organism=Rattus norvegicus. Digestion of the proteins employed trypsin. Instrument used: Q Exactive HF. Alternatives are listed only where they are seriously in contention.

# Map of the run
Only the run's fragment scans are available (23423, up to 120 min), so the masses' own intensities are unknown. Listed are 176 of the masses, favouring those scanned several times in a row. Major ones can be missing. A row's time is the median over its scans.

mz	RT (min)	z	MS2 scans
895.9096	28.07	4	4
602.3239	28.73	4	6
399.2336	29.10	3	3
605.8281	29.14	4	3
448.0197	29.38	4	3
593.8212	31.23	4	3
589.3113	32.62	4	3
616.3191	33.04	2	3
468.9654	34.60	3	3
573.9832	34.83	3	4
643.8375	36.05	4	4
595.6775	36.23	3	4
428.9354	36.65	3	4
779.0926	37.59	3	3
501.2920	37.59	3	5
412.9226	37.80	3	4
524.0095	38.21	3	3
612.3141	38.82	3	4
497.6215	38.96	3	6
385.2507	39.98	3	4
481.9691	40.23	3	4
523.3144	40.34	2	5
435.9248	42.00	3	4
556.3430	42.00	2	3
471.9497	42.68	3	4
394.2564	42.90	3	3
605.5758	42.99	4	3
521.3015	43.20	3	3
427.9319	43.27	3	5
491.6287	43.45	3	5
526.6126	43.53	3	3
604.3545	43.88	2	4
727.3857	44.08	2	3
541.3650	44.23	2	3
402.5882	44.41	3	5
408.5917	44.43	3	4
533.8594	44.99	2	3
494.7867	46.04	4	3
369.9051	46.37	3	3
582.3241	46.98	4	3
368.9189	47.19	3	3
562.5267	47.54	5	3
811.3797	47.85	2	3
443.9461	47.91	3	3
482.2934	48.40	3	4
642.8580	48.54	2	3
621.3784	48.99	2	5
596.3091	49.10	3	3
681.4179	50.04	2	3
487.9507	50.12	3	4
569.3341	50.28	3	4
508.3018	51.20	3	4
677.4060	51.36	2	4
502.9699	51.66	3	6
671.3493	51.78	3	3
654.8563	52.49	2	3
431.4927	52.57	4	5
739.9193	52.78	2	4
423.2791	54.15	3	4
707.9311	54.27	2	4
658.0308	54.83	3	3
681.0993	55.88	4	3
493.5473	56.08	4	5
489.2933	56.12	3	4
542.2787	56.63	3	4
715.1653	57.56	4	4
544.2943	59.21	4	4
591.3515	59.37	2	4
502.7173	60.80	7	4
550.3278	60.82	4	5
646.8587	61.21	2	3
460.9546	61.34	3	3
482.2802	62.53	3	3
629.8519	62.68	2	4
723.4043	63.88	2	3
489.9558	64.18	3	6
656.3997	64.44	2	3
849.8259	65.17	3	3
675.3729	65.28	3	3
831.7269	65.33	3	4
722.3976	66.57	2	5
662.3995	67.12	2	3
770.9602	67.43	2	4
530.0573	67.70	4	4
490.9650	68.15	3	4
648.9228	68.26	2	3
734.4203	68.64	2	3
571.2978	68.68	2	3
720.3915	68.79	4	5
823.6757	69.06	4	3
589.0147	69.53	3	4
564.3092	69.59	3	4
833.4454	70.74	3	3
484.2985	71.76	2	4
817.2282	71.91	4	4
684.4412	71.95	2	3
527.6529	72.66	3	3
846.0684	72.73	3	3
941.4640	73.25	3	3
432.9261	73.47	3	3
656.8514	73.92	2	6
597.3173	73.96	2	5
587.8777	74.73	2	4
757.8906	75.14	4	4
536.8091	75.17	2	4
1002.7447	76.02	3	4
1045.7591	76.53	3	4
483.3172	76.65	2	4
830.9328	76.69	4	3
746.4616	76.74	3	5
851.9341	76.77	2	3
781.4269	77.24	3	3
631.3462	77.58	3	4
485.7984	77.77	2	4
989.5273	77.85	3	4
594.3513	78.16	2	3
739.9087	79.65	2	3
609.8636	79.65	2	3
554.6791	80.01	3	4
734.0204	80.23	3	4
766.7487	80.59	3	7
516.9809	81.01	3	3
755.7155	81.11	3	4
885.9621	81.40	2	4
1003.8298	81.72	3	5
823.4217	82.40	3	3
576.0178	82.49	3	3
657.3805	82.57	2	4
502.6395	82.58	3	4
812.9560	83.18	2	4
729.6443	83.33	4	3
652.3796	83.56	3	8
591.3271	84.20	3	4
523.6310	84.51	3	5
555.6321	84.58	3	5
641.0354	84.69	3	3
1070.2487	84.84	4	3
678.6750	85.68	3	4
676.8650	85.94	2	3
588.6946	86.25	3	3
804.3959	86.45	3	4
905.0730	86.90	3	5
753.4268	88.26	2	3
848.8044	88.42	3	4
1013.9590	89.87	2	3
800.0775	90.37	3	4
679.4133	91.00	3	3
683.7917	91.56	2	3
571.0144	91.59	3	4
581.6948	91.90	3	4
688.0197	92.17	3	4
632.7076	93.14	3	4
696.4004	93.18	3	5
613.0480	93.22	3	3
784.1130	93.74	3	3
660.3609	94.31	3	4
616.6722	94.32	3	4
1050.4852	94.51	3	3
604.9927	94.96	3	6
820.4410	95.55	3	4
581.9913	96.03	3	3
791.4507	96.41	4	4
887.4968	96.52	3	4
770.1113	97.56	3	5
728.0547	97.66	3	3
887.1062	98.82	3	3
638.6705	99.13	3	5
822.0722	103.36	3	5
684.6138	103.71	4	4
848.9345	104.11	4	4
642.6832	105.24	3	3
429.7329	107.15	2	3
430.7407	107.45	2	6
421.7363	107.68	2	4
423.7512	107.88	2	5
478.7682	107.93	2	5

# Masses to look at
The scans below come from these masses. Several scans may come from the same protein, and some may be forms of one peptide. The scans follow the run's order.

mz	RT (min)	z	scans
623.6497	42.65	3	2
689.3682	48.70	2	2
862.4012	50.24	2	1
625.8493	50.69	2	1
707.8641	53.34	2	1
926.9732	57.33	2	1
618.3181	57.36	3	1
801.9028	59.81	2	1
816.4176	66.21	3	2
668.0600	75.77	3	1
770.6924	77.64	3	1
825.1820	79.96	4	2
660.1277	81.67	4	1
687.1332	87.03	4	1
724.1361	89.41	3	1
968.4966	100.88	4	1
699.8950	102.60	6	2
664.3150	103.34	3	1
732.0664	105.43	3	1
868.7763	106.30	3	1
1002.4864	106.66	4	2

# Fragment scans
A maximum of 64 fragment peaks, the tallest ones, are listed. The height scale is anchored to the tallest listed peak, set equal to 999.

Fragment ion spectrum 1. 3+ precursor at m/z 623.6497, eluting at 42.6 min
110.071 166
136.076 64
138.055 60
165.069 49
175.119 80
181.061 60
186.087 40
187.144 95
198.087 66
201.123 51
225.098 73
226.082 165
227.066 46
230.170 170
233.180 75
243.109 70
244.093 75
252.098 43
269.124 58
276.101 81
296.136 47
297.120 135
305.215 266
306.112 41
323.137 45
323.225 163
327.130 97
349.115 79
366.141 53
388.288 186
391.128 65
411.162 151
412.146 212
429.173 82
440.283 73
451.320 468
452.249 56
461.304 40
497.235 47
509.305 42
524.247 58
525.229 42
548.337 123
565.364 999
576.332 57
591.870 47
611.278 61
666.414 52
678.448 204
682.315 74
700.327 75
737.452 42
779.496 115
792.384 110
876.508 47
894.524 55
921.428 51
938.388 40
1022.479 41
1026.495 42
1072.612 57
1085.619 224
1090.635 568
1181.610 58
ID: QNADISAM[+15.9949]QDTINK[+304.2071]
Assignment confidence: 0.99
Ions assigned: 565.364 y2, 451.320 y1, 305.215 tag ion, 412.146 b4-17, 678.448 y3, 226.082 b2-17, 411.162 b4-18, 297.120 b3-17, 548.337 y2-17, 779.496 y4, 429.173 b4, 276.101 int. M[+15.9949]Q, 244.093 int. QD, 700.327 b7, 682.315 b7-18, 225.098 b2-18, 243.109 b2, 391.128 int. M[+15.9949]QD, 611.278 b6-18, 524.247 b5-18, 894.524 y5, 201.123 int. IS, 876.508 y5-18, 296.136 b3-18, 525.229 b5-17, 306.112 int. SAM[+15.9949], 186.087 int. NA

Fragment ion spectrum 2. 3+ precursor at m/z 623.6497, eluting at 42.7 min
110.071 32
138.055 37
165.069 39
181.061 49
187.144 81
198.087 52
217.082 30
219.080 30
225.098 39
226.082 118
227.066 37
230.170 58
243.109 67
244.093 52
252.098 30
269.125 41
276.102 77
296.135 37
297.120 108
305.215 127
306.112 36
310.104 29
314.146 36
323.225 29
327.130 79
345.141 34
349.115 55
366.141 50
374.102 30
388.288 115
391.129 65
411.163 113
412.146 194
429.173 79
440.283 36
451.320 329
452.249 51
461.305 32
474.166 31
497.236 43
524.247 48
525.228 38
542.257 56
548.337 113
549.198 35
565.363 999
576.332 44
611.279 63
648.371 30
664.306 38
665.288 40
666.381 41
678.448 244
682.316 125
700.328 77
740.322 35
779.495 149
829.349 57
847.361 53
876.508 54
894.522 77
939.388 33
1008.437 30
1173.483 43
The same precursor as scan 1 and at about the same time. Recurring here: scan 1's b2, b4, b7, y1, y2, y3, y4 and y5.
ID: QNADISAM[+15.9949]QDTINK[+304.2071]
Assignment confidence: 0.99
Ions assigned: 565.363 y2, 451.320 y1, 678.448 y3, 412.146 b4-17, 779.495 y4, 305.215 tag ion, 682.316 b7-18, 226.082 b2-17, 411.163 b4-18, 548.337 y2-17, 297.120 b3-17, 327.130 int. QDT-18, 429.173 b4, 894.522 y5, 700.328 b7, 276.102 int. M[+15.9949]Q, 243.109 b2, 391.129 int. M[+15.9949]QD, 611.279 b6-18, 829.349 b8-18, 542.257 b5, 876.508 y5-18, 847.361 b8, 244.093 int. QD, 524.247 b5-18, 1173.483 b11-18, 225.098 b2-18, 525.228 b5-17, 296.135 b3-18, 314.146 b3, 306.112 int. SAM[+15.9949], 345.141 int. QDT, 217.082 int. DT, 219.080 int. AM[+15.9949]

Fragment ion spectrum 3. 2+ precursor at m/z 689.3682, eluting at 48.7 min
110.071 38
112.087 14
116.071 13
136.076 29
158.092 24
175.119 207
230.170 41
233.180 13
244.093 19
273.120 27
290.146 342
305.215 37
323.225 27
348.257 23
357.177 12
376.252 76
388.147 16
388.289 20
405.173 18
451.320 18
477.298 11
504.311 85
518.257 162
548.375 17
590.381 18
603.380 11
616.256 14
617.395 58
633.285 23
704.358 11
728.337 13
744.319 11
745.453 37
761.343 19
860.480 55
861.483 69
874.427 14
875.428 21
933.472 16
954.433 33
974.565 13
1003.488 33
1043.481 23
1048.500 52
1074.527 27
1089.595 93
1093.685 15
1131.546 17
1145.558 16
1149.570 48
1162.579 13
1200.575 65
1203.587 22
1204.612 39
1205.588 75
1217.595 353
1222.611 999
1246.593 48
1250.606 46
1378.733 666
ID: [+304.2071]-AQLQDLN[+0.9840]DR
Assignment confidence: 0.99
Ions assigned: 290.146 y2, 175.119 y1, 518.257 y4, 504.311 b2, 376.252 b1, 617.395 b3, 860.480 b5, 305.215 tag ion, 745.453 b4, 273.120 y2-17, 158.092 y1-17, 348.257 a1, 633.285 y5, 761.343 y6, 405.173 y3, 388.147 y3-17, 112.087 Imm-R-17, 616.256 y5-17, 874.427 y7, 357.177 int. LQD, 744.319 y6-17

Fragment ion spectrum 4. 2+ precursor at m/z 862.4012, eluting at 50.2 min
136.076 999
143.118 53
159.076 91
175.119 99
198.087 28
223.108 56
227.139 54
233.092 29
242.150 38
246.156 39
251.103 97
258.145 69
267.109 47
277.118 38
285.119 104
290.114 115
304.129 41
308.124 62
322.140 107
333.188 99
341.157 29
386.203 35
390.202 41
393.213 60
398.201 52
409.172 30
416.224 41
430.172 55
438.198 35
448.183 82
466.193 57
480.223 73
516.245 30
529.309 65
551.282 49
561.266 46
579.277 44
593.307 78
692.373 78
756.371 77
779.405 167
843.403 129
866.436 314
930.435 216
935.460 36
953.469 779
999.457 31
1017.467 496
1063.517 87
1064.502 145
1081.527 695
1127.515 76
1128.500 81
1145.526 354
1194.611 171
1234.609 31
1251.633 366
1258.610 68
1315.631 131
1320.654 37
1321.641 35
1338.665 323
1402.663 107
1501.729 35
ID: SAYSGLQSSSYLM[+15.9949]SAR
Assignment confidence: 0.99
Ions assigned: 136.076 Imm-Y, 953.469 y9-64, 1081.527 y10-64, 1017.467 y9, 1251.633 y12-64, 1145.526 y10, 1338.665 y13-64, 866.436 y8-64, 930.435 y8, 1194.611 y11-64, 779.405 y7-64, 1315.631 y12, 843.403 y7, 290.114 int. YSG-18, 1402.663 y13, 322.140 b3, 175.119 y1, 333.188 y3, 251.103 int. YS, 159.076 b2, 448.183 b5-18, 1128.500 y10-17, 593.307 y5, 692.373 y6-64, 756.371 y6, 1127.515 y10-18, 480.223 y4, 258.145 int. SGL, 1258.610 y11, 529.309 y5-64, 308.124 int. YSG, 466.193 b5, 223.108 int. YS-28, 551.282 a6, 561.266 b6-18, 579.277 b6, 304.129 b3-18, 416.224 y4-64, 246.156 y2, 242.150 int. LQ, 438.198 a5, 1501.729 y14-64, 386.203 int. SGLQ, 999.457 y9-18, 409.172 b4, 233.092 int. YS-18

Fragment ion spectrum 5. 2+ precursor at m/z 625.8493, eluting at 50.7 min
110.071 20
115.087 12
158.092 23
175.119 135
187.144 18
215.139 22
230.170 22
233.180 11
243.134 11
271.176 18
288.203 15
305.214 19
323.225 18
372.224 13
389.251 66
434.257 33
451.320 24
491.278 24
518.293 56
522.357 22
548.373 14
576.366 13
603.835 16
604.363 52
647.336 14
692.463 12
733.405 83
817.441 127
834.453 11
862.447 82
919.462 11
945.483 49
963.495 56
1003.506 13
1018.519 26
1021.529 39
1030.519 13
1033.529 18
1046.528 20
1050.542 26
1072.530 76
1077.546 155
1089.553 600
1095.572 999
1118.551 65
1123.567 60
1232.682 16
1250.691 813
ID: [+304.2071]-EGLEETLR
Assignment confidence: 0.99
Ions assigned: 1250.691 prec, 175.119 y1, 817.441 y7, 733.405 b4, 862.447 b5, 389.251 y3, 963.495 b6, 518.293 y4, 604.363 b3, 945.483 b6-18, 434.257 b1, 491.278 b2, 158.092 y1-17, 305.214 tag ion, 271.176 y2-17, 288.203 y2, 647.336 y5, 576.366 a3, 372.224 y3-17, 834.453 a5

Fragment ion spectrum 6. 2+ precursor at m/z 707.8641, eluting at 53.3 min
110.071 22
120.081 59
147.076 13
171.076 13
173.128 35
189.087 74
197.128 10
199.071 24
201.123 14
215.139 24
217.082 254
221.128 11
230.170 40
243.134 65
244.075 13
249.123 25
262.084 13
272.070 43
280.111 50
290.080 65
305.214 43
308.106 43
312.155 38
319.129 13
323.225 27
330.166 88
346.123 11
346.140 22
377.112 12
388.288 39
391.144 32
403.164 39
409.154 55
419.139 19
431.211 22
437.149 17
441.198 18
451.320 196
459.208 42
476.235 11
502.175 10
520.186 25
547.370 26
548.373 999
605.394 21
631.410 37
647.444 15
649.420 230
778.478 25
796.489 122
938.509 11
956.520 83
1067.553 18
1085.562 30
ID: SEIEC[+57.0215]FTPK[+304.2071]
Assignment confidence: 0.99
Ions assigned: 548.373 y2, 217.082 b2, 649.420 y3, 451.320 y1, 796.489 y4, 330.166 b3, 956.520 y5, 189.087 a2, 290.080 int. EC[+57.0215], 243.134 int. EI, 120.081 Imm-F, 409.154 int. C[+57.0215]FT, 280.111 int. C[+57.0215]F-28, 272.070 int. EC[+57.0215]-18, 308.106 int. C[+57.0215]F, 305.214 tag ion, 459.208 b4, 403.164 int. IEC[+57.0215], 312.155 b3-18, 631.410 y3-18, 391.144 int. C[+57.0215]FT-18, 1085.562 y6, 778.478 y4-18, 249.123 int. FT, 199.071 b2-18, 215.139 int. EI-28, 431.211 a4, 419.139 int. EC[+57.0215]F-18, 1067.553 y6-18, 441.198 b4-18, 437.149 int. EC[+57.0215]F, 262.084 int. EC[+57.0215]-28, 938.509 y5-18, 221.128 int. FT-28

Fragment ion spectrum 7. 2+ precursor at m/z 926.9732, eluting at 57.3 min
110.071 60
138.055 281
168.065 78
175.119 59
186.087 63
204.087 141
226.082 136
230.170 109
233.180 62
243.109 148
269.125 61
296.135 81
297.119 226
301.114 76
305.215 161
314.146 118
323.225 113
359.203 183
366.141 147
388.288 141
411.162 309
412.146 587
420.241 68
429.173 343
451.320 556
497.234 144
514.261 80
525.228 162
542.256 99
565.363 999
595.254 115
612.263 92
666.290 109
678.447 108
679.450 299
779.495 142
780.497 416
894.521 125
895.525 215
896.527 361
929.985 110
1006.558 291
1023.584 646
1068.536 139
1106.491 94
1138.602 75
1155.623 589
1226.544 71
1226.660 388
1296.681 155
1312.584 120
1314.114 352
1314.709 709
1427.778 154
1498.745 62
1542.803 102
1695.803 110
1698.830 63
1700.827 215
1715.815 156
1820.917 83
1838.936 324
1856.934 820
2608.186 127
Compared with scan 1, the neutral mass is about 16.00 Da lighter. Shared peaks include that scan's b2, b4, y1, y2, y3, y4 and y5.
ID: QNADISAMQDTINK[+304.2071]
Assignment confidence: 0.99
Ions assigned: 565.363 y2, 412.146 b4-17, 451.320 y1, 429.173 b4, 411.162 b4-18, 297.119 b3-17, 525.228 b5-17, 305.215 tag ion, 243.109 b2, 779.495 y4, 226.082 b2-17, 894.521 y5, 314.146 b3, 678.447 y3, 542.256 b5, 612.263 b6-17, 296.135 b3-18, 514.261 a5, 301.114 int. NAD

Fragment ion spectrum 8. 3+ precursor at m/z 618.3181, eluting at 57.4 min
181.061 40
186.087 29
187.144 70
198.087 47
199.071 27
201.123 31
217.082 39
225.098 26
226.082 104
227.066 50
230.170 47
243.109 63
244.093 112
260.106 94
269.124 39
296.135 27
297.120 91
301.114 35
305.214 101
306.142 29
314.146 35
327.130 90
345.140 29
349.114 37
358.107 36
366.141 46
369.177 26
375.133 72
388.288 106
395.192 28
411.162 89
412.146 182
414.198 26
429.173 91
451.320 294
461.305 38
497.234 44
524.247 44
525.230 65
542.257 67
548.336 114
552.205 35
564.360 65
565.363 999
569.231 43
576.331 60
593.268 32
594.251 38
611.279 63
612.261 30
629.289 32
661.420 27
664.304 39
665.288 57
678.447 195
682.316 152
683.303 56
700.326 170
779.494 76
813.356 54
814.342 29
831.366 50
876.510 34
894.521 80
Same neutral mass as scan 7, in a different charge state and at about the same time. Shared peaks include scan 7's b3, b4, b5, y1, y2, y3, y4 and y5.
ID: QNADISAMQDTINK[+304.2071]
Assignment confidence: 0.99
Ions assigned: 565.363 y2, 451.320 y1, 678.447 y3, 412.146 b4-17, 700.326 b7, 682.316 b7-18, 548.336 y2-17, 244.093 int. QD, 226.082 b2-17, 305.214 tag ion, 260.106 int. MQ, 429.173 b4, 297.120 b3-17, 327.130 int. QDT-18, 411.162 b4-18, 894.521 y5, 779.494 y4, 375.133 int. MQD, 542.257 b5, 525.230 b5-17, 243.109 b2, 611.279 b6-18, 683.303 b7-17, 813.356 b8-18, 831.366 b8, 524.247 b5-18, 217.082 int. DT, 314.146 b3, 301.114 int. NAD, 876.510 y5-18, 629.289 b6, 201.123 int. IS, 612.261 b6-17, 186.087 int. NA, 345.140 int. QDT, 814.342 b8-17, 661.420 y3-17, 199.071 int. DT-18, 296.135 b3-18, 225.098 b2-18, 414.198 int. NADI

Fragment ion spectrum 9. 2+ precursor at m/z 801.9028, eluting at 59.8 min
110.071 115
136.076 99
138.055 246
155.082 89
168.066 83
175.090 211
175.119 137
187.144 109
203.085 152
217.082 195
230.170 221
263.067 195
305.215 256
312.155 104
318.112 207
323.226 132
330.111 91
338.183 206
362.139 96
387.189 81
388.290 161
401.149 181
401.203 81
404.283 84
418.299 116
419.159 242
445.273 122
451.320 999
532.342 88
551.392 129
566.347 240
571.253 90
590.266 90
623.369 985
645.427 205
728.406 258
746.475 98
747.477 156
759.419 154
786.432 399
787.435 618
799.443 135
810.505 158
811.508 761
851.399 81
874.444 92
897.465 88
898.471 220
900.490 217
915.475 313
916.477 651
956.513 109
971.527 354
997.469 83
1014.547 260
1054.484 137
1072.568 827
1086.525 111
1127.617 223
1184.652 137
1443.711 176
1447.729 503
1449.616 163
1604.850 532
ID: AMDTLGVEYGDK[+304.2071]
Assignment confidence: 0.99
Ions assigned: 451.320 y1, 623.369 y3, 786.432 y4, 915.475 y5, 1014.547 y6, 305.215 tag ion, 419.159 b4, 566.347 y2, 175.090 a2, 318.112 b3, 401.149 b4-18, 203.085 b2, 1184.652 y8, 136.076 Imm-Y, 571.253 b6-18, 897.465 y5-18, 387.189 int. DTLG

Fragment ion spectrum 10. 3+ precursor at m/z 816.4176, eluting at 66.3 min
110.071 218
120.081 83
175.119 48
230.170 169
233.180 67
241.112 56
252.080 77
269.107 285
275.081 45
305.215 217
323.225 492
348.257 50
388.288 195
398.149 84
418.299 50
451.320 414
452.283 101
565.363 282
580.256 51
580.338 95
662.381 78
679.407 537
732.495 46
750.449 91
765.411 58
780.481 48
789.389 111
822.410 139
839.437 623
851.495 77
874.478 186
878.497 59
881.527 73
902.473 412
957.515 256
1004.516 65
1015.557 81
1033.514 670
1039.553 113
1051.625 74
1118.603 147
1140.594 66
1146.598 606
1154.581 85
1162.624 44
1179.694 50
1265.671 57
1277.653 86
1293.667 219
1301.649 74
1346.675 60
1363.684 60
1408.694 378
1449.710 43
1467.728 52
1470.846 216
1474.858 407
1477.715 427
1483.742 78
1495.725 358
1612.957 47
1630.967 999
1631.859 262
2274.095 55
ID: [+304.2071]-MHESLMLFDSIC[+57.0215]NNK[+304.2071]
Assignment confidence: 0.99
Ions assigned: 1033.514 b6, 839.437 y4, 1146.598 b7, 679.407 y3, 1477.715 b10-18, 451.320 y1, 902.473 b5, 1408.694 b9, 1495.725 b10, 565.363 y2, 1293.667 b8, 110.071 Imm-H, 305.215 tag ion, 874.478 a5, 1118.603 a7, 822.410 y4-17, 1039.553 y6, 789.389 b4, 1154.581 y7, 120.081 Imm-F, 662.381 y3-17, 1301.649 y8, 1265.671 a8, 1467.728 a10, 275.081 int. C[+57.0215]N

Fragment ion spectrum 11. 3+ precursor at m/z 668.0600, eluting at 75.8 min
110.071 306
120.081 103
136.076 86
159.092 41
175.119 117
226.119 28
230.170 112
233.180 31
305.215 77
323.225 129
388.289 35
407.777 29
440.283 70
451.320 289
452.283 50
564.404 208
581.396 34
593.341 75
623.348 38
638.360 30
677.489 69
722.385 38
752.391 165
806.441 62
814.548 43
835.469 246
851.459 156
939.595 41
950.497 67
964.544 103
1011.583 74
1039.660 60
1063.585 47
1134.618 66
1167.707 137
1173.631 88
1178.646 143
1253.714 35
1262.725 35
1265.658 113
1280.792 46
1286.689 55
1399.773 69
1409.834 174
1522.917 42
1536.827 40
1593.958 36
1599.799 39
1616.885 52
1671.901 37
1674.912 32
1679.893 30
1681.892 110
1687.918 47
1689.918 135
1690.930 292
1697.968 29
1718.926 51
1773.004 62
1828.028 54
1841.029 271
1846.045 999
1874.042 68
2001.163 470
ID: [+304.2071]-K[+304.2071]MALDIEIAAYR
Assignment confidence: 0.99
Ions assigned: 835.469 y7, 1409.834 b7, 1167.707 b5, 175.119 y1, 1265.658 y11, 136.076 Imm-Y, 305.215 tag ion, 593.341 y5, 950.497 y8, 1134.618 y10, 1063.585 y9, 1280.792 b6, 1522.917 b8, 939.595 b3, 722.385 y6, 1593.958 b9

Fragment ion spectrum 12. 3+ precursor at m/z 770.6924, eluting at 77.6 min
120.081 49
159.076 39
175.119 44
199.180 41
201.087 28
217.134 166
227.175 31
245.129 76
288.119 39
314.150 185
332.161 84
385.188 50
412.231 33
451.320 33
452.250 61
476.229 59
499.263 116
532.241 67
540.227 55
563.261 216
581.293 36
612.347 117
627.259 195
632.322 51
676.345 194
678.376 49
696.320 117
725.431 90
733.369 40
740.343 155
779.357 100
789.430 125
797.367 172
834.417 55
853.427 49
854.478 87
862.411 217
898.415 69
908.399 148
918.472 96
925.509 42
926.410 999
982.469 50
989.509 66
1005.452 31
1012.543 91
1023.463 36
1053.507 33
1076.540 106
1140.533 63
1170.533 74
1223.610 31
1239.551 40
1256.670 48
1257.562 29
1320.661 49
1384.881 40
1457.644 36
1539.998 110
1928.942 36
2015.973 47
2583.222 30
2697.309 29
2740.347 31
ID: [+304.2071]-M[+15.9949]EDTEPFSAELLSAMM[+31.9898]R
Assignment confidence: 0.50
Next best: [+304.2071]-M[+15.9949]EDTEPFSAELLSAM[+31.9898]MR (prob. 0.40)
Positional isomers that this scan does not fully resolve.
Ions assigned for the first candidate: 926.410 b5, 862.411 b5-64, 627.259 y5, 314.150 int. PFS-18, 797.367 b4, 217.134 int. PF-28, 740.343 y6, 908.399 b5-18, 696.320 b3, 779.357 b4-18, 332.161 int. PFS, 245.129 int. PF, 1170.533 b7, 898.415 a5, 532.241 int. PFSAE, 1140.533 y10, 452.250 b1, 540.227 y4, 632.322 b3-64, 982.469 y8, 120.081 Imm-F, 853.427 y7, 175.119 y1, 199.180 int. LL-28, 733.369 b4-64, 1239.551 b8-18, 159.076 int. SA, 288.119 int. SAE, 1023.463 b6, 1457.644 b10, 581.293 b2, 1053.507 y9, 1005.452 b6-18, 227.175 int. LL, 1257.562 b8, 201.087 int. AE

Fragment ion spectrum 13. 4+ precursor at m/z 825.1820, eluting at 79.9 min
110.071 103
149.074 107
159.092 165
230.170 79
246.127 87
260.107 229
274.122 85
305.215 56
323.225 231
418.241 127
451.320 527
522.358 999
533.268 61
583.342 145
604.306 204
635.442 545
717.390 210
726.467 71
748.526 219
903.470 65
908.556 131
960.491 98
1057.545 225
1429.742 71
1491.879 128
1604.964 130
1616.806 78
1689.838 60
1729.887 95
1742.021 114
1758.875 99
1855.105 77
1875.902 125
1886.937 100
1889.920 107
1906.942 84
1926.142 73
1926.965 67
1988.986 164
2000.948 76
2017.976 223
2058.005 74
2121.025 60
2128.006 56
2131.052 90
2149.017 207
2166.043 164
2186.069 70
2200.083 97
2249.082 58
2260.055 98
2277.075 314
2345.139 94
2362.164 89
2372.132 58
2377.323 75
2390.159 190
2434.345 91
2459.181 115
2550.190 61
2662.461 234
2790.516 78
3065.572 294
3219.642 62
ID: [+304.2071]-MQMNTNQLTSVHADLC[+57.0215]QLC[+57.0215]LLAK[+304.2071]
Assignment confidence: 0.90
Ions assigned: 522.358 y2, 635.442 y3, 451.320 y1, 2277.075 b17, 260.107 int. QM, 748.526 y4, 2149.017 b16, 2390.159 b18, 1988.986 b15, 908.556 y5, 1875.902 b14, 110.071 Imm-H, 2260.055 b17-17, 2362.164 a18, 246.127 int. LC[+57.0215]-28, 274.122 int. LC[+57.0215], 2550.190 b19, 1689.838 b12, 2121.025 a16, 2249.082 a17, 2372.132 b18-18, 305.215 tag ion

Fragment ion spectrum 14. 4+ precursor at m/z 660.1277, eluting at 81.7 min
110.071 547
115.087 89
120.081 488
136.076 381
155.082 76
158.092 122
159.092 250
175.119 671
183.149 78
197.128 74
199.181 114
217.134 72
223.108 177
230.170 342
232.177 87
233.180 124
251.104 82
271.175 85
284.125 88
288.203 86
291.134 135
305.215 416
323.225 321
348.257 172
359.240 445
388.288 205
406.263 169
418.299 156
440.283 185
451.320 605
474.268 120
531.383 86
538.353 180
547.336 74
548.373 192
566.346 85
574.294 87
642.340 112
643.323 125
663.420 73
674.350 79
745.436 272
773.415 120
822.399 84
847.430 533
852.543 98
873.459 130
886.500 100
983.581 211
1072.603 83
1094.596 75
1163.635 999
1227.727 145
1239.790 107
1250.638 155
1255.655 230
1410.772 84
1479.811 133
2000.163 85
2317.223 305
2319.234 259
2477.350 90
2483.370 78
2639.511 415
ID: [+304.2071]-K[+304.2071]DLFDMK[+304.2071]PFEDALR
Assignment confidence: 0.99
Ions assigned: 175.119 y1, 847.430 y7, 120.081 Imm-F, 359.240 y3, 305.215 tag ion, 1227.727 b5, 158.092 y1-17, 474.268 y4, 852.543 b2, 288.203 y2, 271.175 y2-17, 1410.772 y9

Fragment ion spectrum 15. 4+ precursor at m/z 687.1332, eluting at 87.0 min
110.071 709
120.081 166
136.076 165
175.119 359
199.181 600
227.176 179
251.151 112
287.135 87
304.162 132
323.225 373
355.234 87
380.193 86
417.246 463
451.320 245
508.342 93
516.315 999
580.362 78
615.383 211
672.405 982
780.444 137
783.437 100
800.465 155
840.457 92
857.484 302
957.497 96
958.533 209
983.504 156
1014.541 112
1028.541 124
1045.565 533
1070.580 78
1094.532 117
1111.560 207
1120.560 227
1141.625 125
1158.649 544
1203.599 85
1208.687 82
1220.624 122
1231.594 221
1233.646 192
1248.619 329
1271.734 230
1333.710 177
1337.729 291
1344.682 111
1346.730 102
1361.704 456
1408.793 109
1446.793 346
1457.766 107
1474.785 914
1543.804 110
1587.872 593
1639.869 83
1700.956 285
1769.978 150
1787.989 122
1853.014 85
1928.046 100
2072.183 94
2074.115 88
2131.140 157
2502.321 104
ID: [+304.2071]-LLQYSDALEHLLSTGQGVVLER
Assignment confidence: 0.99
Ions assigned: 516.315 y4, 672.405 y6, 1474.785 b10, 110.071 Imm-H, 199.181 int. LL-28, 1587.872 b11, 1158.649 y11, 1045.565 y10, 417.246 y3, 175.119 y1, 1446.793 a10, 857.484 y8, 1337.729 b9, 1700.956 b12, 1271.734 y12, 615.383 y5, 958.533 y9, 227.176 int. LL, 136.076 Imm-Y, 2131.140 b17, 800.465 y7, 1769.978 b13-18, 304.162 y2, 1141.625 y11-17, 1028.541 y10-17, 1787.989 b13, 251.151 int. HL, 1408.793 y13, 1457.766 b10-17, 1928.046 b15-18, 783.437 y7-17, 840.457 y8-17, 2074.115 b16, 287.135 y2-17, 380.193 int. LEH, 1208.687 b8

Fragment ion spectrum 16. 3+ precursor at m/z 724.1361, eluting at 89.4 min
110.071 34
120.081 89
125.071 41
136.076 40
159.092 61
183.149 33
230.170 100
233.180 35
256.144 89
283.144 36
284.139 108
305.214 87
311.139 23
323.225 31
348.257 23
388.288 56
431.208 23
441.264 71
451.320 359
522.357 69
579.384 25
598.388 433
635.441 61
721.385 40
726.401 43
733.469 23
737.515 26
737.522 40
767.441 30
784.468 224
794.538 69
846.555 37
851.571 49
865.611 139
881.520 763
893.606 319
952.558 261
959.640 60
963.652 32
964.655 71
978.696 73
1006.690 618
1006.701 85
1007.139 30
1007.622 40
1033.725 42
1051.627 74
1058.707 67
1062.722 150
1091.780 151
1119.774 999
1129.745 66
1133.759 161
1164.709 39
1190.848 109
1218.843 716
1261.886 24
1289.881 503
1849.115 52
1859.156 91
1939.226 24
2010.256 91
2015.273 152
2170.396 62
ID: [+304.2071]-K[+304.2071]GVLLVAPWFK[+304.2071]
Assignment confidence: 0.99
Ions assigned: 1119.774 b5, 881.520 y4, 1218.843 b6, 1006.690 b4, 1289.881 b7, 598.388 y2, 451.320 y1, 893.606 b3, 952.558 y5, 784.468 y3, 1091.780 a5, 865.611 a3, 1190.848 a6, 284.139 int. PW, 120.081 Imm-F, 256.144 int. PW-28, 305.214 tag ion, 1051.627 y6, 978.696 a4, 441.264 y4(2+), 794.538 b2, 2170.396 prec, 159.092 Imm-W, 1164.709 y7, 767.441 y3-17, 737.515 b1, 1261.886 a7, 431.208 int. PWF

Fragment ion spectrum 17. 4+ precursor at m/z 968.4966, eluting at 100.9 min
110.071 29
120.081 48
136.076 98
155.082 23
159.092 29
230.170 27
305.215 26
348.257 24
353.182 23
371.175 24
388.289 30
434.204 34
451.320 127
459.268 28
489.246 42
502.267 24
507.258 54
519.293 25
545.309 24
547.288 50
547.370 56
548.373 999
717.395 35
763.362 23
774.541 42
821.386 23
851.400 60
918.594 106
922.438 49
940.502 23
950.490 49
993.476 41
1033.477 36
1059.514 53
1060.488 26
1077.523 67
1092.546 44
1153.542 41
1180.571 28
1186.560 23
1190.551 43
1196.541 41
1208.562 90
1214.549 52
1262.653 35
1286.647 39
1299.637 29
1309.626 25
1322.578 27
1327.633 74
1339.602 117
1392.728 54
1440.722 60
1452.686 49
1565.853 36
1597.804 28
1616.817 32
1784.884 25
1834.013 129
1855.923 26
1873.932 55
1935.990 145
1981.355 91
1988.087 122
ID: FTANISELNSMMLSTAATPGPPGTPIC[+57.0215]SSYLIPK[+304.2071]
Assignment confidence: 0.90
Ions assigned: 548.373 y2, 1935.990 prec(2+), 1834.013 y14, 451.320 y1, 1988.087 y16, 1339.602 b12, 136.076 Imm-Y, 1208.562 b11, 1077.523 b10, 507.258 int. PGPPGT, 1059.514 b10-18, 547.288 b5, 1452.686 b13, 120.081 Imm-F, 1190.551 b11-18, 774.541 y4, 1565.853 y11-17, 434.204 b4, 1180.571 a11, 1322.578 b12-17, 305.215 tag ion, 1060.488 b10-17, 519.293 a5, 371.175 int. PIC[+57.0215], 353.182 int. TPGP, 763.362 b7, 155.082 int. PG

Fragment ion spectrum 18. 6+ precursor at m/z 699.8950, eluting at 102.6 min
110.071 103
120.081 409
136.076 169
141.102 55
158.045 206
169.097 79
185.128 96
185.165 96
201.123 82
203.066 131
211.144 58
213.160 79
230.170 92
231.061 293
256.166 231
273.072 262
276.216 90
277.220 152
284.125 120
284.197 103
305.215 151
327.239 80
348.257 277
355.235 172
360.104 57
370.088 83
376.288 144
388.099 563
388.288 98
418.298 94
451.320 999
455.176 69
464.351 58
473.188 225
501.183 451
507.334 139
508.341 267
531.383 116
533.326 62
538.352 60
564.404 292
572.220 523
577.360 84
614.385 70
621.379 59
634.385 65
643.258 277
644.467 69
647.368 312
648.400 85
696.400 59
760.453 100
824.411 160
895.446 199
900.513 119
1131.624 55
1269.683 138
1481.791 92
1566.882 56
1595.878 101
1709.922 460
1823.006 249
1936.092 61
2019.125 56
ID: not identified

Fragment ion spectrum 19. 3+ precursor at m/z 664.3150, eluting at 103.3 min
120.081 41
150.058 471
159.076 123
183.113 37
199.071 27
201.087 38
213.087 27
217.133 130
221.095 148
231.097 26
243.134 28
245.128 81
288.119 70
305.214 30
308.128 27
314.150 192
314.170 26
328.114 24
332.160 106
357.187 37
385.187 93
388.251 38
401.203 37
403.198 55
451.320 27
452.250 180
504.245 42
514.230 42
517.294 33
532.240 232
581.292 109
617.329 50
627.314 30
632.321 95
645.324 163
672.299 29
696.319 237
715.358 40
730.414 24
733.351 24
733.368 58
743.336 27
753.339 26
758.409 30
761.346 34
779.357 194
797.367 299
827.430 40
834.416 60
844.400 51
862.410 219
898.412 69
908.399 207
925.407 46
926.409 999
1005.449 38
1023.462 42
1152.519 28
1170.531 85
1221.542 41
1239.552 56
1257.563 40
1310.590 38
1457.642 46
ID: [+304.2071]-M[+15.9949]EDTEPFSAELLSAM
Assignment confidence: 0.99
Ions assigned: 926.409 b5, 150.058 y1, 797.367 b4, 696.319 b3, 532.240 int. PFSAE, 862.410 b5-64, 908.399 b5-18, 779.357 b4-18, 314.150 int. PFS-18, 452.250 b1, 645.324 y6-18, 221.095 y2, 217.133 int. PF-28, 159.076 int. SA, 581.292 b2, 332.160 int. PFS, 632.321 b3-64, 1170.531 b7, 245.128 int. PF, 288.119 int. SAE, 898.412 a5, 733.368 b4-64, 1239.552 b8-18, 403.198 y4-18, 1457.642 b10, 1023.462 b6, 120.081 Imm-F, 1257.563 b8, 1005.449 b6-18, 201.087 int. AE, 1310.590 b9-18, 401.203 int. SAEL, 517.294 b2-64, 305.214 tag ion, 243.134 int. EL, 1152.519 b7-18, 308.128 y3, 213.087 int. TE-18, 314.170 int. AEL, 231.097 int. TE

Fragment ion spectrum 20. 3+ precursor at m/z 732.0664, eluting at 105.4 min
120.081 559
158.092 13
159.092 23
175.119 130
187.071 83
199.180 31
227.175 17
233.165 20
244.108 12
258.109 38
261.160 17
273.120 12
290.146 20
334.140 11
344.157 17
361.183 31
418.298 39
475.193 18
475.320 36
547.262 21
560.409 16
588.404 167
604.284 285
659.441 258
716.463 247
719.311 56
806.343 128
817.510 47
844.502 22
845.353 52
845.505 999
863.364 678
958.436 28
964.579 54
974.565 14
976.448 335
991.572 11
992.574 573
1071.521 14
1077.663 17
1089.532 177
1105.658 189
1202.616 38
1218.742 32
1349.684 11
ID: [+304.2071]-LGLAGEFLLLGSDGWADR
Assignment confidence: 0.99
Ions assigned: 845.505 b6, 863.364 y8, 992.574 b7, 120.081 Imm-F, 976.448 y9, 604.284 y5, 659.441 b4, 716.463 b5, 1105.658 b8, 1089.532 y10, 588.404 b3, 175.119 y1, 806.343 y7, 187.071 int. GE, 719.311 y6, 964.579 a7, 845.353 y8-18, 817.510 a6, 418.298 b1, 1202.616 y11, 258.109 int. AGE, 475.320 b2, 1218.742 b9, 361.183 y3, 199.180 int. LL-28, 958.436 y9-18, 159.092 Imm-W, 547.262 y4, 233.165 int. FL-28, 290.146 y2, 227.175 int. LL, 261.160 int. FL, 344.157 y3-17, 1077.663 a8, 560.409 a3, 1071.521 y10-18, 974.565 b7-18, 158.092 y1-17, 273.120 y2-17, 244.108 int. GW, 334.140 int. GEF, 1349.684 y12

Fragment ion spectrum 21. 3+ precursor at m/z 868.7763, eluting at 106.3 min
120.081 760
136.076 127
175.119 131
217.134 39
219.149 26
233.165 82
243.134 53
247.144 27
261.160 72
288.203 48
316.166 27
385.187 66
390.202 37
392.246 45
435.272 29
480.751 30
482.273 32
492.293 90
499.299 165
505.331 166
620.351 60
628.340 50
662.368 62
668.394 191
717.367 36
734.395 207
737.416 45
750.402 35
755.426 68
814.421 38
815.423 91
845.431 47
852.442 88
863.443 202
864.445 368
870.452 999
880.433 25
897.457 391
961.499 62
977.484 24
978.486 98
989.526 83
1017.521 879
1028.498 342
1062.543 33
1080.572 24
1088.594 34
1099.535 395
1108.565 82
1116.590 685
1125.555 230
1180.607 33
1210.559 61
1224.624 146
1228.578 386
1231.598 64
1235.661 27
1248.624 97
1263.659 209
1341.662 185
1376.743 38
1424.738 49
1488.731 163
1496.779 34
ID: [+304.2071]-SIYSDFVFLEAMYNQGFIR
Assignment confidence: 0.99
Ions assigned: 870.452 b5, 1017.521 b6, 120.081 Imm-F, 1116.590 b7, 1099.535 y9, 897.457 y7, 1228.578 y10, 1028.498 y8, 1263.659 b8, 734.395 y6, 668.394 b3, 1341.662 y11, 505.331 b2, 1488.731 y12, 175.119 y1, 136.076 Imm-Y, 492.293 y4, 852.442 b5-18, 989.526 a6, 233.165 int. FL-28, 261.160 int. FL, 755.426 b4, 1210.559 y10-18, 620.351 y5, 243.134 int. LE, 288.203 y2, 392.246 b1, 737.416 b4-18, 1376.743 b9, 390.202 int. FLE, 717.367 y6-17, 1088.594 a7, 435.272 y3, 1235.661 a8, 247.144 int. FV, 219.149 int. FV-28, 880.433 y7-17

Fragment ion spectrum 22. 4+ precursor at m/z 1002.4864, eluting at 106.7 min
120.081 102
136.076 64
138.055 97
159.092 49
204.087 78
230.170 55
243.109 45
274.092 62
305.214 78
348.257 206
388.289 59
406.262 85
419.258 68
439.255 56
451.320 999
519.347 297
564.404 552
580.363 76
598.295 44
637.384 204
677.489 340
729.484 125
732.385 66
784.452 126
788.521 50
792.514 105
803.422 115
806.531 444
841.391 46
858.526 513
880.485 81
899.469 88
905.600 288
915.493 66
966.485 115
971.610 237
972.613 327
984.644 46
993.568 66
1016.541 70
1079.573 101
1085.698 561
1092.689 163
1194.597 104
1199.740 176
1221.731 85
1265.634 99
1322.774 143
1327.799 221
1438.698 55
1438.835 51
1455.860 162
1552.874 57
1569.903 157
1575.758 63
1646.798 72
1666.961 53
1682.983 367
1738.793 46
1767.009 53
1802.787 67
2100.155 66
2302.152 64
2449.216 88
ID: [+304.2071]-NPTDAYLDAM[+15.9949]M[+15.9949]NEAPGPINFTMFLTMFGEK[+304.2071]
Assignment confidence: 0.60
Next best: [+304.2071]-NPTDAYLDAMM[+15.9949]NEAPGPINFTM[+15.9949]FLTMFGEK[+304.2071] (prob. 0.15); [+304.2071]-NPTDAYLDAM[+15.9949]MNEAPGPINFTM[+15.9949]FLTMFGEK[+304.2071] (prob. 0.15)
Positional isomers that this scan does not fully resolve.
Ions assigned for the first candidate: 451.320 y1, 637.384 y3, 784.452 y4, 966.485 b6, 803.422 b5, 1194.597 b8, 120.081 Imm-F, 1079.573 b7, 1265.634 b9, 305.214 tag ion, 580.363 y2, 1016.541 y6, 419.258 b1, 1802.787 b13, 732.385 b4, 915.493 y5, 136.076 Imm-Y, 1738.793 b13-64

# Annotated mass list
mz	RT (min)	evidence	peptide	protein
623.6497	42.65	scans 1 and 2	QNADISAM[+15.9949]QDTINK[+304.2071]	Nefl
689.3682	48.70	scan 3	[+304.2071]-AQLQDLN[+0.9840]DR	Nefl
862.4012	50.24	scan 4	SAYSGLQSSSYLM[+15.9949]SAR	Nefl
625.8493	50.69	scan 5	[+304.2071]-EGLEETLR	Nefl
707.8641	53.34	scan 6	SEIEC[+57.0215]FTPK[+304.2071]	Grm5
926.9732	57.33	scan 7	QNADISAMQDTINK[+304.2071]	Nefl
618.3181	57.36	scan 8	QNADISAMQDTINK[+304.2071]	Nefl
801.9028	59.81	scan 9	AMDTLGVEYGDK[+304.2071]	Gnao1
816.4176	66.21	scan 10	[+304.2071]-MHESLMLFDSIC[+57.0215]NNK[+304.2071]	Gnao1
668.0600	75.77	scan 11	[+304.2071]-K[+304.2071]MALDIEIAAYR	Nefl (or a close relative)
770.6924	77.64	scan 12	[+304.2071]-M[+15.9949]EDTEPFSAELLSAMM[+31.9898]R (site uncertain)	Gnao1
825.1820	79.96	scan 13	[+304.2071]-MQMNTNQLTSVHADLC[+57.0215]QLC[+57.0215]LLAK[+304.2071]	Cops3
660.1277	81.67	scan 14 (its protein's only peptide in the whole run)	[+304.2071]-K[+304.2071]DLFDMK[+304.2071]PFEDALR	Shc3 (rests on one peptide)
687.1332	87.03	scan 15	[+304.2071]-LLQYSDALEHLLSTGQGVVLER	Ndufa10
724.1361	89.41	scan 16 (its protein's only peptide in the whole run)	[+304.2071]-K[+304.2071]GVLLVAPWFK[+304.2071]	Slc23a2 (rests on one peptide)
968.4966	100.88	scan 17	FTANISELNSMMLSTAATPGPPGTPIC[+57.0215]SSYLIPK[+304.2071]	Grm5
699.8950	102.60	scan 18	not assigned	-
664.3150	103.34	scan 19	[+304.2071]-M[+15.9949]EDTEPFSAELLSAM	Gnao1
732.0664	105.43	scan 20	[+304.2071]-LGLAGEFLLLGSDGWADR	Grm5
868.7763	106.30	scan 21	[+304.2071]-SIYSDFVFLEAMYNQGFIR	Ndufa10
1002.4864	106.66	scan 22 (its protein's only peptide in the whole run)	[+304.2071]-NPTDAYLDAM[+15.9949]M[+15.9949]NEAPGPINFTMFLTMFGEK[+304.2071] (site uncertain)	a variant or close relative of Myl12b (rests on one peptide)

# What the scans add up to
- Scans 1, 2, 3, 4, 5, 7, 8 and 11: 5 peptides of Neurofilament light polypeptide (Nefl, P19527). These scans cover residues 92-100, 165-172, 341-354, 380-391 and 423-438 of its 542 residues. 1 of the peptides could also come from a close relative.
- Scans 6, 17 and 20: 3 peptides of Metabotropic glutamate receptor 5 (Grm5, P31424). These scans cover residues 292-309, 887-895 and 1064-1097 of its 1203 residues.
- Scans 9, 10, 12 and 19: 4 peptides of Guanine nucleotide-binding protein G(o) subunit alpha (Gnao1, P59215). These scans cover residues 87-98, 114-130 and 244-258 of its 354 residues.
- Scans 15 and 21: 2 peptides of NADH dehydrogenase [ubiquinone] 1 alpha subcomplex subunit 10, mitochondrial (Ndufa10, Q561S0). These scans cover residues 140-180 of its 355 residues.